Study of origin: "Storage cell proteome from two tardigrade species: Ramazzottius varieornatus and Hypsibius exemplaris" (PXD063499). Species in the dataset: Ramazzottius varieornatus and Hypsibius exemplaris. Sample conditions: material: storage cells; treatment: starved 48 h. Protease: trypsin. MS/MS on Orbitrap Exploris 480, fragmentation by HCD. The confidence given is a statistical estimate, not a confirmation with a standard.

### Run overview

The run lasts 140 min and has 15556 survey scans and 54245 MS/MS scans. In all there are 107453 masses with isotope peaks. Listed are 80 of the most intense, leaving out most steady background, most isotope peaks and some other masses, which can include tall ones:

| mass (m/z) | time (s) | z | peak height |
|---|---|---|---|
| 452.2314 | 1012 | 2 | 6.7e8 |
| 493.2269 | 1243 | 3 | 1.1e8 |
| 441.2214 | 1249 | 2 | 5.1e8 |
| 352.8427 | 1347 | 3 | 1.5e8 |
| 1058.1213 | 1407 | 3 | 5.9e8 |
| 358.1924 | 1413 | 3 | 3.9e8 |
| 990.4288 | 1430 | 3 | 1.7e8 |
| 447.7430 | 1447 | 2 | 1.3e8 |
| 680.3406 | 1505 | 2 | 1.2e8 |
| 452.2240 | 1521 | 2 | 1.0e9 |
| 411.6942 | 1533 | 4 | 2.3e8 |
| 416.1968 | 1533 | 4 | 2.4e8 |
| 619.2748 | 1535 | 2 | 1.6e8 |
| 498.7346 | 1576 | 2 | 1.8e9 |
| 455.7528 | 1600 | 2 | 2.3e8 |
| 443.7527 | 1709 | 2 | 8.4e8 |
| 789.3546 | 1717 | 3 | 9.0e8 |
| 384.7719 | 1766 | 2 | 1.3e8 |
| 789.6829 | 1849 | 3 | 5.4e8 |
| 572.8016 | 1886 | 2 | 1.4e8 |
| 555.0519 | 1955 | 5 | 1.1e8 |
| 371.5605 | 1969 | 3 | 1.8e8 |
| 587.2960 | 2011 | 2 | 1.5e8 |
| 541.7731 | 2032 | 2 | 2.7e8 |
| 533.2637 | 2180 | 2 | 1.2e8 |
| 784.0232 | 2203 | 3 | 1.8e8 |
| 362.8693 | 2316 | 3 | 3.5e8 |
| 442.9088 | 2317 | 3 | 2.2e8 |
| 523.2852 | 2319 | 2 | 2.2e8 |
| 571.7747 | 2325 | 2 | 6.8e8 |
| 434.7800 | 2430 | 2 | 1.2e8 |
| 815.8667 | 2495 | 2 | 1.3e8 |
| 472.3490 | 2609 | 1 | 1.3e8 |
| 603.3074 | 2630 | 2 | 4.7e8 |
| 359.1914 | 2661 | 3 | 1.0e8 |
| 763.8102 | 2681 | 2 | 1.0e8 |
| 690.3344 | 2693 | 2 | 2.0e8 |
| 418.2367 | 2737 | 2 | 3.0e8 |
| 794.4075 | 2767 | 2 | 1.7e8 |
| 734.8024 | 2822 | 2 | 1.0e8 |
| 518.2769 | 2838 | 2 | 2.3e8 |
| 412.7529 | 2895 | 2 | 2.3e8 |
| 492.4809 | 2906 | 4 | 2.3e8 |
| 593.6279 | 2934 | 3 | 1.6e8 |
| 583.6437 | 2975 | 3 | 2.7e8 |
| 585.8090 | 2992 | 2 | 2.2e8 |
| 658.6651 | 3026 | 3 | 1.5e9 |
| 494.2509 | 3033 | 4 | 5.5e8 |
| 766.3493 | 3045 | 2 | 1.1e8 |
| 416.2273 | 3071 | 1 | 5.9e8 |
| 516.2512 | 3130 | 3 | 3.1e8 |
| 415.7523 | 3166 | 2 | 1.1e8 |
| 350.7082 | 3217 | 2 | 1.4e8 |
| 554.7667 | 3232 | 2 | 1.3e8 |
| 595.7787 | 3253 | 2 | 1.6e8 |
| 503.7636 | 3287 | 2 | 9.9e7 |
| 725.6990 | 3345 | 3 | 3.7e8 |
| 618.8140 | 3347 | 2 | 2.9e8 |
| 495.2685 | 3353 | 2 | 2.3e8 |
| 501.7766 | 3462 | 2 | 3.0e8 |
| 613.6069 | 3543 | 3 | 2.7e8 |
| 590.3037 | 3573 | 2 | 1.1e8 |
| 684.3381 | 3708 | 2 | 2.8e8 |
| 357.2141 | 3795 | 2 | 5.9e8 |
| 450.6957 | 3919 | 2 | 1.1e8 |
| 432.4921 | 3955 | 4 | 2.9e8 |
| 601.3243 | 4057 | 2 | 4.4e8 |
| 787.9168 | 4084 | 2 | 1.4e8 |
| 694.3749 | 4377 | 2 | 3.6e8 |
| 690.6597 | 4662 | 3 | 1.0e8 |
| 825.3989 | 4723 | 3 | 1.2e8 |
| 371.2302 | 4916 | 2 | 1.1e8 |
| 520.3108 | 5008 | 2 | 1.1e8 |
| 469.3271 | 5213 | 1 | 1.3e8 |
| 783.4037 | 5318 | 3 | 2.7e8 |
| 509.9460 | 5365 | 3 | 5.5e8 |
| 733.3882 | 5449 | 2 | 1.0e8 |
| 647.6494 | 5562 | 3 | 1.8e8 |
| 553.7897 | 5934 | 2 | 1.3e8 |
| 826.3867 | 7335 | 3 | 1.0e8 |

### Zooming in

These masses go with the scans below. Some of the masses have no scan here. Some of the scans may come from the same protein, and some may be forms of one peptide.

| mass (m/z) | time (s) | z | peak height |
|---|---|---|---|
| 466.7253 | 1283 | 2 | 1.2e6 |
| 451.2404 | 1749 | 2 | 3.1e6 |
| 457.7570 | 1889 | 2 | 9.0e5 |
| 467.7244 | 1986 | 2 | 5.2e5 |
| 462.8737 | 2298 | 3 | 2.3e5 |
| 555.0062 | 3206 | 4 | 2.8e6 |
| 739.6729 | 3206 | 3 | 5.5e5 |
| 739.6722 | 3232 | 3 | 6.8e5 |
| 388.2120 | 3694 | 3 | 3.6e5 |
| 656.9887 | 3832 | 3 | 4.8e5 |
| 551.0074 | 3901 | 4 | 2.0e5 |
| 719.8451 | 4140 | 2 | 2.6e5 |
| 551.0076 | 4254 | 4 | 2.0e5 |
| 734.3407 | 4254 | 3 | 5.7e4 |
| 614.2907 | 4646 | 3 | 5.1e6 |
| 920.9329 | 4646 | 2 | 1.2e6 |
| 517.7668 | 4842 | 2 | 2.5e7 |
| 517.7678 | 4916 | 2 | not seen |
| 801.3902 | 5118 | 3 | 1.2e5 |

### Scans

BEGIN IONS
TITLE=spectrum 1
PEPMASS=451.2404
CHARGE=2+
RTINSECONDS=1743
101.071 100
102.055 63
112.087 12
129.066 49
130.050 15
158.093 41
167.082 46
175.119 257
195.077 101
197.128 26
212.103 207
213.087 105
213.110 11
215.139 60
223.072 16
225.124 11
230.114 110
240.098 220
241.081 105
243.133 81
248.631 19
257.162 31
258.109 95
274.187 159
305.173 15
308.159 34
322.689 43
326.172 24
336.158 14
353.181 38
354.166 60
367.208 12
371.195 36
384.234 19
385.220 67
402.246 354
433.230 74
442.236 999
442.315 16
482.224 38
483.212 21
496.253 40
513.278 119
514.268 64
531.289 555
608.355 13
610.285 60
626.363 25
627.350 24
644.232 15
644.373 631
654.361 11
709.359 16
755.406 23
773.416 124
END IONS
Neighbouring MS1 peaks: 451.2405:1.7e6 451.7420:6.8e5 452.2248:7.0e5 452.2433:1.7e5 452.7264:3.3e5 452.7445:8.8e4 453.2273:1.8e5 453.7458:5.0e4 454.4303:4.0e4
Best match: QELEQVR (confidence 0.99)
Explained peaks: y1 (175.119), y2 (274.187), y3 (402.246), y4 (531.289), y5 (644.373), y5^2 (322.689), y6 (773.416), b2 (258.109), b3 (371.195), y1-NH3 (158.093), y2-NH3 (257.162), y3-H2O (384.234), y3-NH3 (385.220), y4-H2O (513.278), y4-NH3 (514.268), y5-H2O (626.363), y5-NH3 (627.350), y6-H2O (755.406), b2-H2O (240.098), b2-NH3 (241.081), b3-H2O (353.181), b3-NH3 (354.166), b4-H2O (482.224), b4-NH3 (483.212), b5-H2O (610.285), b6-H2O (709.359), a1 (101.071), a2 (230.114), p-H2O^2 (442.236), internal EL-CO (215.139), internal EL-H2O (225.124), internal EL (243.133), immonium E (102.055), immonium R-NH3 (112.087)

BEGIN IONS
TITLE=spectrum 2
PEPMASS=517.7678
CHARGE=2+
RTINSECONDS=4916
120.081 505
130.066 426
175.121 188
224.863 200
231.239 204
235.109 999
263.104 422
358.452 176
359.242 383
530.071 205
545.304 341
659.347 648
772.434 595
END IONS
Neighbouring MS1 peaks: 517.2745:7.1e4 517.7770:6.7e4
Best match: DFLNADLAR (confidence 0.99)
Explained peaks: y1 (175.121), y3 (359.242), y5 (545.304), y6 (659.347), y7 (772.434), b2 (263.104), a2 (235.109), immonium F (120.081)

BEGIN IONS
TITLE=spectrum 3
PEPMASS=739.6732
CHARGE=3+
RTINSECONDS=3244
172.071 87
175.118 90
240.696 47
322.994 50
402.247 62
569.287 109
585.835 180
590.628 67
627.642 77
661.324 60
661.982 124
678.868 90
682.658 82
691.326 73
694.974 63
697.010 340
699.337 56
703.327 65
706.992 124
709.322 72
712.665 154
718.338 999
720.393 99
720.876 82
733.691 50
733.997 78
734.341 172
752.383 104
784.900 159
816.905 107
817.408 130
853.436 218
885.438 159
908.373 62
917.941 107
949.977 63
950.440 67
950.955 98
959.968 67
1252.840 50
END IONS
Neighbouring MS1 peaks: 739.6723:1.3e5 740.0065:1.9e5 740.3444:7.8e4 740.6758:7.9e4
Best match: GNM(ox)EHEM(ox)GELRQELEQVR (confidence 0.90)
Explained peaks: y1 (175.118), y3 (402.247), y9^2 (585.835), y11^2 (678.868), y12^2 (752.383), y13^2 (816.905), y14^2 (885.438), b2 (172.071), b15^2 (908.373), y13-CH4SO^2 (784.900), y14-CH4SO^2 (853.436), p-CH4SO^3 (718.338), p-NH3^3 (733.997), y13^2 M+1 (817.408)

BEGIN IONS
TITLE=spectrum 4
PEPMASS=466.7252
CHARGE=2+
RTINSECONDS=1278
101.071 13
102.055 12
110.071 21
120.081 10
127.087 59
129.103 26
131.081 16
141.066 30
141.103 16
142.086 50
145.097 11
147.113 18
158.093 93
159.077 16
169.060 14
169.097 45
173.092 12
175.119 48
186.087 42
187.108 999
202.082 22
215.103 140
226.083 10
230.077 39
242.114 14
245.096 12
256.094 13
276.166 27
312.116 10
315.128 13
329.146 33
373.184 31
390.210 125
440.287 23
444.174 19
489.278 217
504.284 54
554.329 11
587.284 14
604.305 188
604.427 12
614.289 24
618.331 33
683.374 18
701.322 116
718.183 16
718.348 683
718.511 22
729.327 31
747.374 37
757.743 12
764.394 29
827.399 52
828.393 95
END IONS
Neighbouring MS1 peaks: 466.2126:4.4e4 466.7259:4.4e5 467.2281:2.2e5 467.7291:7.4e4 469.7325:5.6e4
Best match: DVNDVNTR (confidence 0.99)
Explained peaks: y1 (175.119), y2 (276.166), y3 (390.210), y4 (489.278), y5 (604.305), y6 (718.348), b2 (215.103), b3 (329.146), b4 (444.174), y1-NH3 (158.093), y3-NH3 (373.184), y5-NH3 (587.284), y6-NH3 (701.322), b3-NH3 (312.116), a2 (187.108), internal ND-CO (202.082), internal ND (230.077)

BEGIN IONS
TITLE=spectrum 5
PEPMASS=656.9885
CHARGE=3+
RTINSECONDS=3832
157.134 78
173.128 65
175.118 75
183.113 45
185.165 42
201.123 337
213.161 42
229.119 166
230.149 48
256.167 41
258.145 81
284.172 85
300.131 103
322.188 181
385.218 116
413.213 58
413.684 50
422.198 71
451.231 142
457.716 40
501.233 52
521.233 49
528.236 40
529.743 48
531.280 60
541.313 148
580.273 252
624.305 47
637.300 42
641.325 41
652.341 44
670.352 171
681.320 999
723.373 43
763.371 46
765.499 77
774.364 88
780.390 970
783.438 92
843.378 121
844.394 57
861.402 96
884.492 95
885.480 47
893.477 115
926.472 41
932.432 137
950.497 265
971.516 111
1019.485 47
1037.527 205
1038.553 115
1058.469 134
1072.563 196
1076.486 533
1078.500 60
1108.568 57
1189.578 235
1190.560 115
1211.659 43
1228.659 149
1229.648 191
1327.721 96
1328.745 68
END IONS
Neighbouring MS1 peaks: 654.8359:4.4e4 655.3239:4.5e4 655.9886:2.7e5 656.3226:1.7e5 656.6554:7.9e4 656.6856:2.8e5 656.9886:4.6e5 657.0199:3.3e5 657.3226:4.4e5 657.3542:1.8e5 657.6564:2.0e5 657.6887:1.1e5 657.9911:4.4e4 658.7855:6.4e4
Best match: KSTVDNESASGIVTEEFR (confidence 0.99)
Explained peaks: y1 (175.118), y2 (322.188), y3 (451.231), y4 (580.273), y5 (681.320), y6 (780.390), y7 (893.477), y8 (950.497), y9 (1037.527), y10 (1108.568), b5 (531.280), b7 (774.364), b8 (861.402), b9 (932.432), b11 (1076.486), b12 (1189.578), y6-NH3 (763.371), b8-H2O (843.378), b8-H2O^2 (422.198), b9-H2O^2 (457.716), b10-H2O^2 (501.233), b11-H2O (1058.469), b11-H2O^2 (529.743), internal TV-CO (173.128), internal TV-H2O (183.113), internal IV-CO (185.165), internal TV (201.123), internal IV (213.161), internal SGI (258.145)

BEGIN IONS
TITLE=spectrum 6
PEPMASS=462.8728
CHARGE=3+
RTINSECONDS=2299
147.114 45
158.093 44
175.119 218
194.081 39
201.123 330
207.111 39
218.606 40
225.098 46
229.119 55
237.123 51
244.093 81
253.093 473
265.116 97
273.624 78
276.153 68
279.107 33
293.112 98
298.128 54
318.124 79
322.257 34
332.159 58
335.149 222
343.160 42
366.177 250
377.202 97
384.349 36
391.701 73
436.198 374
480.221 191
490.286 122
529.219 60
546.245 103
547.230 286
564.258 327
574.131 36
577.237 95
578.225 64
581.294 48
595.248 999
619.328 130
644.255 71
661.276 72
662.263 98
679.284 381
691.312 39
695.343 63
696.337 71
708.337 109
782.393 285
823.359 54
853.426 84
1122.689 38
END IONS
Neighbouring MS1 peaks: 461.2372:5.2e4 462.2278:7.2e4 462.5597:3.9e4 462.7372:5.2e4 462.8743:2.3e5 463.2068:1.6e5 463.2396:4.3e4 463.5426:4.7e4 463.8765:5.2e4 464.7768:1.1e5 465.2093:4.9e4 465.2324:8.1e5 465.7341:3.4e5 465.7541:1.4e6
Best match: DHLNDLDQTC(cam)R (confidence 0.99)
Explained peaks: y1 (175.119), y2 (335.149), y3 (436.198), y4 (564.258), y5 (679.284), b2 (253.093), b3 (366.177), b4 (480.221), b5 (595.248), b5^2 (298.128), b6 (708.337), b7 (823.359), y1-NH3 (158.093), y2-NH3 (318.124), y4-H2O (546.245), y4-NH3 (547.230), y4-H2O^2 (273.624), y5-H2O (661.276), y5-NH3 (662.263), b5-H2O (577.237), b5-NH3 (578.225), b6-NH3 (691.312), a2 (225.098), internal DL-CO (201.123), internal DL (229.119), internal DQ (244.093), internal LND (343.160)

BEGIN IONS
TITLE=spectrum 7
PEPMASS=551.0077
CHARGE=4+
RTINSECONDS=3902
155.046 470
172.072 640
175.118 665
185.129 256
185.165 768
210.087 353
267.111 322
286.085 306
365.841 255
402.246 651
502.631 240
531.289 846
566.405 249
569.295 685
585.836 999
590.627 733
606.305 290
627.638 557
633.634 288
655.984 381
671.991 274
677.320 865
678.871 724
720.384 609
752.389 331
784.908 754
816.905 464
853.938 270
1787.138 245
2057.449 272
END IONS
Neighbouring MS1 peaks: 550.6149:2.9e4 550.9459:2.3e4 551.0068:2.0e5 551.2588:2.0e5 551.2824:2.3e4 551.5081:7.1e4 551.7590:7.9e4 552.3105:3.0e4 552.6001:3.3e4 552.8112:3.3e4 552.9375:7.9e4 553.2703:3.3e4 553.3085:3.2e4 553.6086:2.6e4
Against scan 3, the neutral mass is about 16.00 Da lighter. Shared peaks include scan 3's b2, y1, y3, y9^2, y11^2, y12^2 and y13^2.
Best match: GNMEHEM(ox)GELRQELEQVR (confidence 0.99)
Explained peaks: y1 (175.118), y3 (402.246), y4 (531.289), y9^2 (585.836), y11^2 (678.871), y12^2 (752.389), y13^2 (816.905), y14^3 (590.627), y15^3 (633.634), y16^3 (677.320), b2 (172.072), y12-CH4SO^2 (720.384), y13-CH4SO^2 (784.908), b2-NH3 (155.046), b3-NH3 (286.085), internal EH (267.111)

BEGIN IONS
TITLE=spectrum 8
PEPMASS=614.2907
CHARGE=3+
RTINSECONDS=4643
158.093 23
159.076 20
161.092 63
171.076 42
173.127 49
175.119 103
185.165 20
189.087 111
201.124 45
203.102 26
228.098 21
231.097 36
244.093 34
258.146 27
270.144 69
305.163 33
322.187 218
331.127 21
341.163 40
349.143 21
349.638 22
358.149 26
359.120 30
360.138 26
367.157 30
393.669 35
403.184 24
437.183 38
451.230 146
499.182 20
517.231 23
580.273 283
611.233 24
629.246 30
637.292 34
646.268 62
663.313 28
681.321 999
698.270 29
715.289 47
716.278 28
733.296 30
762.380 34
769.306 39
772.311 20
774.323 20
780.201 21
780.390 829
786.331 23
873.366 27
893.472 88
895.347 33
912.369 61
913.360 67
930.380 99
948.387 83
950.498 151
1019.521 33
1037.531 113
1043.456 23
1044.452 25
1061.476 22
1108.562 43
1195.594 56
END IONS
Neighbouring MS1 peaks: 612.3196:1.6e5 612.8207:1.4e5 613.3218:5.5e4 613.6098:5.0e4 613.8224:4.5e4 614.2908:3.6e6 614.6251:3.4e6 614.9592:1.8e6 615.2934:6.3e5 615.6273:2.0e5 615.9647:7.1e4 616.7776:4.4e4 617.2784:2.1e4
Relative to scan 5, the neutral mass is about 128.09 Da lighter. Shared peaks include scan 5's y3, y4, y5, y6, y7, y8, y9 and y10. Shifted by that mass: scan 5's b5 to 403.184 (b4 here), b7 to 646.268 (b6 here), b8 to 733.296 (b7 here), b11 to 948.387 (b10 here), b12 to 1061.476 (b11 here).
Best match: STVDNESASGIVTEEFR (confidence 0.99)
Explained peaks: y1 (175.119), y2 (322.187), y3 (451.230), y4 (580.273), y5 (681.321), y5^2 (341.163), y6 (780.390), y7 (893.472), y8 (950.498), y9 (1037.531), y10 (1108.562), y11 (1195.594), b2 (189.087), b4 (403.184), b5 (517.231), b6 (646.268), b7 (733.296), b10 (948.387), b11 (1061.476), y1-NH3 (158.093), y2-NH3 (305.163), y5-H2O (663.313), y6-H2O (762.380), y9-H2O (1019.521), b2-H2O (171.076), b3-H2O (270.144), b6-NH3 (629.246), b7-H2O (715.289), b7-NH3 (716.278), b8-H2O (786.331), b9-H2O (873.366), b10-H2O (930.380), b11-H2O (1043.456), b11-NH3 (1044.452), a2 (161.092), internal SA (159.076), internal TV-CO (173.127), internal TV (201.124), internal TE-CO (203.102), internal TE (231.097), internal NE (244.093), internal SGI (258.146), internal NES (331.127), internal DNE (359.120), internal TEE (360.138)

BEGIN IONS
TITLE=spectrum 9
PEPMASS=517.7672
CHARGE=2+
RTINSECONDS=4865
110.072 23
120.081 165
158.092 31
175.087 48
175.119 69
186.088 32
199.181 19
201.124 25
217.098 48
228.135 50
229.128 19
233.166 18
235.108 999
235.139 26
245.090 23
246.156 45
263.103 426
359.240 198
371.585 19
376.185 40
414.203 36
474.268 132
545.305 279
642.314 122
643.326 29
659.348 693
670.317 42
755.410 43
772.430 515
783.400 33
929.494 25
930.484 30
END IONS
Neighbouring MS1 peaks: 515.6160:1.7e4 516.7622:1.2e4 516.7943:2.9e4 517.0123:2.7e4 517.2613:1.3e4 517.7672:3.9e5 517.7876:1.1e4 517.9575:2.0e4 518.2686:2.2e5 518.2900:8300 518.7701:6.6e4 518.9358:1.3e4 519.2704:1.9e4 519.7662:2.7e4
The same precursor as scan 2. Recurring here: that scan's b2, y1, y3, y5, y6 and y7.
Best match: DFLNADLAR (confidence 0.99)
Explained peaks: y1 (175.119), y2 (246.156), y3 (359.240), y4 (474.268), y5 (545.305), y6 (659.348), y7 (772.430), b2 (263.103), b3 (376.185), y1-NH3 (158.092), y2-NH3 (229.128), y7-NH3 (755.410), b2-H2O (245.090), a2 (235.108), internal NA (186.088), internal LN (228.135), immonium F (120.081)

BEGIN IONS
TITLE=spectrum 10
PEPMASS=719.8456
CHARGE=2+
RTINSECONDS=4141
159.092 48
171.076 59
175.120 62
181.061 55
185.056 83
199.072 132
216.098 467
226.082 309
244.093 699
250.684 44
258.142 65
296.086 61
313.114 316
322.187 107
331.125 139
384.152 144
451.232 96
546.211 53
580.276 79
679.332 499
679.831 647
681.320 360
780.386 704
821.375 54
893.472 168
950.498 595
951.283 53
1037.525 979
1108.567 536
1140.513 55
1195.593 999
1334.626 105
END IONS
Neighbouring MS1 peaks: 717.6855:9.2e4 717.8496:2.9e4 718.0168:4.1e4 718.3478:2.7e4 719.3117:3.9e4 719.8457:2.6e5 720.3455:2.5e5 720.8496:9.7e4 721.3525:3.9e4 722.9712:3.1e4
Against scan 8, the neutral mass is about 402.17 Da lighter. The peaks in common include that scan's y4, y5, y6, y7, y8, y9, y10 and y11. Shifted by that mass: scan 8's b6 to 244.093 (b2 here), b7 to 331.125 (b3 here), b10 to 546.211 (b6 here).
Best match: NESASGIVTEEFR (confidence 0.99)
Explained peaks: y1 (175.120), y2 (322.187), y3 (451.232), y4 (580.276), y5 (681.320), y6 (780.386), y7 (893.472), y8 (950.498), y9 (1037.525), y10 (1108.567), y11 (1195.593), b2 (244.093), b3 (331.125), b6 (546.211), b2-H2O (226.082), b3-H2O (313.114), b4-H2O (384.152), a2 (216.098), internal SGI (258.142)

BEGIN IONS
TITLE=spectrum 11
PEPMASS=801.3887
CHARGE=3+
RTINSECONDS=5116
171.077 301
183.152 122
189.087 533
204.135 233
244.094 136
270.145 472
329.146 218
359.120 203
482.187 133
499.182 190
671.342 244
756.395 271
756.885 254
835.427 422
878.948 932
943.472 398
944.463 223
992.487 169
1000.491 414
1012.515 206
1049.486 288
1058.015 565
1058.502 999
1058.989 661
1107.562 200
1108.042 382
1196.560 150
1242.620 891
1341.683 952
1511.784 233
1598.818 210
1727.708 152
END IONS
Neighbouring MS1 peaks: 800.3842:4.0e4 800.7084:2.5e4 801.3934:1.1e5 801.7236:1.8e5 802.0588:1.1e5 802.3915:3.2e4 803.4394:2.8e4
Against scan 8, the neutral mass is about 561.29 Da heavier. The peaks in common include scan 8's b2. Shifted by that mass: that scan's y3 to 1012.515 (y8 here), y5 to 1242.620 (y10 here), y6 to 1341.683 (y11 here), y8 to 1511.784 (y13 here), y9 to 1598.818 (y14 here).
Best match: STVDNESASGIVTEEFRFTQGK (confidence 0.99)
Explained peaks: y2 (204.135), y8 (1012.515), y10 (1242.620), y11 (1341.683), y11^2 (671.342), y13 (1511.784), y13^2 (756.395), y14 (1598.818), y15^2 (835.427), y16^2 (878.948), y17^2 (943.472), y18^2 (1000.491), y19^2 (1058.015), b2 (189.087), y19-NH3^2 (1049.486), b2-H2O (171.077), b3-H2O (270.145), internal NE (244.094), internal VDN (329.146), internal DNE (359.120)

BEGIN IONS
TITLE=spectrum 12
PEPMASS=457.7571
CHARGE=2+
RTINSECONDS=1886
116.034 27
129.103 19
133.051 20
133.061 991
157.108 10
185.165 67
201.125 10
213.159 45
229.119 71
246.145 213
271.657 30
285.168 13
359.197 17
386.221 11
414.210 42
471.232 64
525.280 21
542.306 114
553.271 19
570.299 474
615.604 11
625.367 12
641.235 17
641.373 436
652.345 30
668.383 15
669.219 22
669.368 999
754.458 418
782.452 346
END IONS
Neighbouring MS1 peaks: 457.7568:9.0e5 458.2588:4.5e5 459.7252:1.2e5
Best match: RQEGVVIN (confidence 0.99)
Explained peaks: y1 (133.061), y2 (246.145), b2 (285.168), b3 (414.210), b4 (471.232), b5 (570.299), b6 (669.368), b7 (782.452), y1-NH3 (116.034), y2-NH3 (229.119), b5-NH3 (553.271), b6-NH3 (652.345), a5 (542.306), a6 (641.373), a7 (754.458), internal VI-CO (185.165), internal VI (213.159)

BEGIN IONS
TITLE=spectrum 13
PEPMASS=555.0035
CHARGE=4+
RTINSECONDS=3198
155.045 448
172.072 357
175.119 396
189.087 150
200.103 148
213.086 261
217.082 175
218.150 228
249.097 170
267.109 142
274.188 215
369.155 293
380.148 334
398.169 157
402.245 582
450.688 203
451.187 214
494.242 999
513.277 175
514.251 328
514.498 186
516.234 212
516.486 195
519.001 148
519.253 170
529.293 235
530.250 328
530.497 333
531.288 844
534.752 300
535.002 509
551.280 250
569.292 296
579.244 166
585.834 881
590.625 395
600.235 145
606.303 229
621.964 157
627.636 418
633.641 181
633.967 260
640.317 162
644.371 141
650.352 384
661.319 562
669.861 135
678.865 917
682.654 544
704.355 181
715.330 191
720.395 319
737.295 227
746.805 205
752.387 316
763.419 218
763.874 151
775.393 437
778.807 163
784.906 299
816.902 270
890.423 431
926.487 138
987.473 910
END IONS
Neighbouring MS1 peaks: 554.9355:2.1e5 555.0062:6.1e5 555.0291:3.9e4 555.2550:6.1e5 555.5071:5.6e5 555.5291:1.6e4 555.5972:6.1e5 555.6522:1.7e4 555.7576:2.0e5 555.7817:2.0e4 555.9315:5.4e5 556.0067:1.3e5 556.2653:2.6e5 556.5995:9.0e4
Same neutral mass as scan 3, in a different charge state. Recurring here: that scan's b2, y1, y3, y9^2, y11^2, y12^2 and y13^2.
Best match: GNM(ox)EHEM(ox)GELRQELEQVR (confidence 0.90)
Explained peaks: y1 (175.119), y2 (274.188), y3 (402.245), y4 (531.288), y5 (644.371), y8^2 (529.293), y9^2 (585.834), y10^2 (650.352), y11^2 (678.865), y12^2 (752.387), y13^2 (816.902), y14^3 (590.625), y15^3 (633.641), y16^3 (682.654), b2 (172.072), y4-H2O (513.277), y11-H2O^2 (669.861), y13-CH4SO^2 (784.906), b2-NH3 (155.045), b13-NH3^2 (778.807)
Likely interfering peptide: AQSEYVPDANNSLEK (3+), giving b2 (200.103), b5 (579.244), y6 (704.355), y7 (775.393), y8 (890.423), y9 (987.473)

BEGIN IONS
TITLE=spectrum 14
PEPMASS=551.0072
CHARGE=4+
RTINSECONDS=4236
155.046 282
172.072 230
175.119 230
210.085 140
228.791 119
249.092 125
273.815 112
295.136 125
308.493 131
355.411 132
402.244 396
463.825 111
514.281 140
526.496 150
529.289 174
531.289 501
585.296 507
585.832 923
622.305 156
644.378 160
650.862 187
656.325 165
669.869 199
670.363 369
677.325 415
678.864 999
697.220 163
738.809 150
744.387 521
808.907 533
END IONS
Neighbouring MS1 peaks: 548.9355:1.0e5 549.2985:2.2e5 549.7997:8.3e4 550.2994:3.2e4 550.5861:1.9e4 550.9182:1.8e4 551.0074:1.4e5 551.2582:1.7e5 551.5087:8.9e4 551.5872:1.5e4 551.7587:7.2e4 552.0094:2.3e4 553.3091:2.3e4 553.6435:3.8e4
Same precursor as scan 7, but 6 min later. A modification may sit on another residue here, which would move the fragments between the two sites. Recurring here: that scan's b2, y1, y3, y4, y9^2, y11^2 and y16^3.
Best match: GNM(ox)EHEMGELRQELEQVR (confidence 0.98)
Explained peaks: y1 (175.119), y3 (402.244), y4 (531.289), y5 (644.378), y8^2 (529.289), y9^2 (585.832), y11^2 (678.864), y12^2 (744.387), y13^2 (808.907), y14^3 (585.296), y16^3 (677.325), b2 (172.072), y11-H2O^2 (669.869), y11-NH3^2 (670.363), b2-NH3 (155.046), b6-NH3 (697.220)

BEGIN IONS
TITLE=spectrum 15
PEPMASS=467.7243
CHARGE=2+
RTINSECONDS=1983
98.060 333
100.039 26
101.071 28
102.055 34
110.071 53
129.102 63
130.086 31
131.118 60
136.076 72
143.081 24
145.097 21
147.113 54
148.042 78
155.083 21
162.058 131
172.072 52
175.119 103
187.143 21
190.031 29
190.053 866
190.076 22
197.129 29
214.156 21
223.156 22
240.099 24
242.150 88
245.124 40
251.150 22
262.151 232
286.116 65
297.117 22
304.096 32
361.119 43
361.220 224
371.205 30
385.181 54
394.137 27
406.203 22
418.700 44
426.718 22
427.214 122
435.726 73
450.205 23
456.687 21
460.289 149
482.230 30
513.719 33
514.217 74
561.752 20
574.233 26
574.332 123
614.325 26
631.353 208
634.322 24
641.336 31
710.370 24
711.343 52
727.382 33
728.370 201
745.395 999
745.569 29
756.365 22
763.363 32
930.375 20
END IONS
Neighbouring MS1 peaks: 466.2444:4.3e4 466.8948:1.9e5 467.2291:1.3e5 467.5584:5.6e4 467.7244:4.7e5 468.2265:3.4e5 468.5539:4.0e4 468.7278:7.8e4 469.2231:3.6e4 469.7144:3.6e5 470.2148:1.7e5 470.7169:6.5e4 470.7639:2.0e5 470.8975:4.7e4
Best match: (ac)-M(ox)NGNVVSR (confidence 0.99)
Explained peaks: y1 (175.119), y2 (262.151), y3 (361.220), y4 (460.289), y5 (574.332), y6 (631.353), y7 (745.395), b1 (190.053), b2 (304.096), b3 (361.119), b5 (574.233), y2-NH3 (245.124), y6-NH3 (614.325), y7-H2O (727.382), y7-NH3 (728.370), b2-CH4SO (240.099), b3-CH4SO (297.117), a1 (162.058), p-CH4SO^2 (435.726), internal NG (172.072), internal NGN (286.116), internal NGNV (385.181)

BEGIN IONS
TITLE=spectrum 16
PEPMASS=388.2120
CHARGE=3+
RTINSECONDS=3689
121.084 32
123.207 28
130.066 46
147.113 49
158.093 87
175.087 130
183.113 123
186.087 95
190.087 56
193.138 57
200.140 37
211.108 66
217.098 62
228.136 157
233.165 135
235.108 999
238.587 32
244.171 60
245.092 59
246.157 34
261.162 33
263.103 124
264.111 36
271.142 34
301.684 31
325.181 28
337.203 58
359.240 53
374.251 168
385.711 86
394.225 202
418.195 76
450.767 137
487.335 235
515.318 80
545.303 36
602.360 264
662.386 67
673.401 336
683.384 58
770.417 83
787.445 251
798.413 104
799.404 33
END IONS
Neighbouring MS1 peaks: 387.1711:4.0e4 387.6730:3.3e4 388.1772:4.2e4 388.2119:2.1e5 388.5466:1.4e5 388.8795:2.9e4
Relative to scan 2, this peptide measures about 128.09 Da heavier. The peaks in common include that scan's b2. Moved by the same mass: that scan's y3 to 487.335 (y4 here), y5 to 673.401 (y6 here), y6 to 787.445 (y7 here).
Best match: DFLNADLARK (confidence 0.99)
Explained peaks: y1 (147.113), y3 (374.251), y4 (487.335), y4^2 (244.171), y5 (602.360), y5^2 (301.684), y6 (673.401), y6^2 (337.203), y7 (787.445), y7^2 (394.225), y8^2 (450.767), b2 (263.103), y7-NH3 (770.417), y7-NH3^2 (385.711), b2-H2O (245.092), a2 (235.108), internal NA-CO (158.093), internal NA (186.087), internal LN-CO (200.140), internal LN (228.136), internal FL-CO (233.165), internal FL (261.162)

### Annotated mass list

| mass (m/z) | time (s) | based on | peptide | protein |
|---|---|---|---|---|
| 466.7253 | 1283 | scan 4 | DVNDVNTR | Uncharacterized protein (A0A1D1UZ04) |
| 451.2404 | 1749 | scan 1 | QELEQVR | a variant or close relative of Uncharacterized protein (A0A1D1UZ04) |
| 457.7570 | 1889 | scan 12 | RQEGVVIN | Uncharacterized protein (A0A1D1UZ04) |
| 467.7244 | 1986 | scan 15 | (ac)-M(ox)NGNVVSR | Uncharacterized protein (A0A1D1UZ04) |
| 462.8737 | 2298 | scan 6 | DHLNDLDQTC(cam)R | Uncharacterized protein (A0A1D1UZ04) |
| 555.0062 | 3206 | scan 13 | GNM(ox)EHEM(ox)GELRQELEQVR | a variant or close relative of Uncharacterized protein (A0A1D1UZ04) |
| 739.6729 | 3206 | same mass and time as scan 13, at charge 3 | GNM(ox)EHEM(ox)GELRQELEQVR | a variant or close relative of Uncharacterized protein (A0A1D1UZ04) |
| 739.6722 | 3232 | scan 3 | GNM(ox)EHEM(ox)GELRQELEQVR | a variant or close relative of Uncharacterized protein (A0A1D1UZ04) |
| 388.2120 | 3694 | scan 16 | DFLNADLARK | Uncharacterized protein (A0A1D1UZ04) |
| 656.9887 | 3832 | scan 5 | KSTVDNESASGIVTEEFR | Uncharacterized protein (A0A1D1UZ04) |
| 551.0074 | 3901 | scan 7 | GNMEHEM(ox)GELRQELEQVR | a variant or close relative of Uncharacterized protein (A0A1D1UZ04) |
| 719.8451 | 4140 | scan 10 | NESASGIVTEEFR | Uncharacterized protein (A0A1D1UZ04) |
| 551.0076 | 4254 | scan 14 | GNM(ox)EHEMGELRQELEQVR | a variant or close relative of Uncharacterized protein (A0A1D1UZ04) |
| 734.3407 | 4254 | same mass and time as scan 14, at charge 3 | GNM(ox)EHEMGELRQELEQVR | a variant or close relative of Uncharacterized protein (A0A1D1UZ04) |
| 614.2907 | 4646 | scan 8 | STVDNESASGIVTEEFR | Uncharacterized protein (A0A1D1UZ04) |
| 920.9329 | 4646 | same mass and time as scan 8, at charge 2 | STVDNESASGIVTEEFR | Uncharacterized protein (A0A1D1UZ04) |
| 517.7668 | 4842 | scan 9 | DFLNADLAR | Uncharacterized protein (A0A1D1UZ04) |
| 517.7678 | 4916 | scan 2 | DFLNADLAR | Uncharacterized protein (A0A1D1UZ04) |
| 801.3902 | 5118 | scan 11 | STVDNESASGIVTEEFRFTQGK | Uncharacterized protein (A0A1D1UZ04) |

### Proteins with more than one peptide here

- Scans 1, 2, 3, 4, 5, 6, 7, 8, 9, 10, 11, 12, 13, 14, 15 and 16: 12 peptides of Uncharacterized protein (RvY_04649, A0A1D1UZ04) or of its close relatives.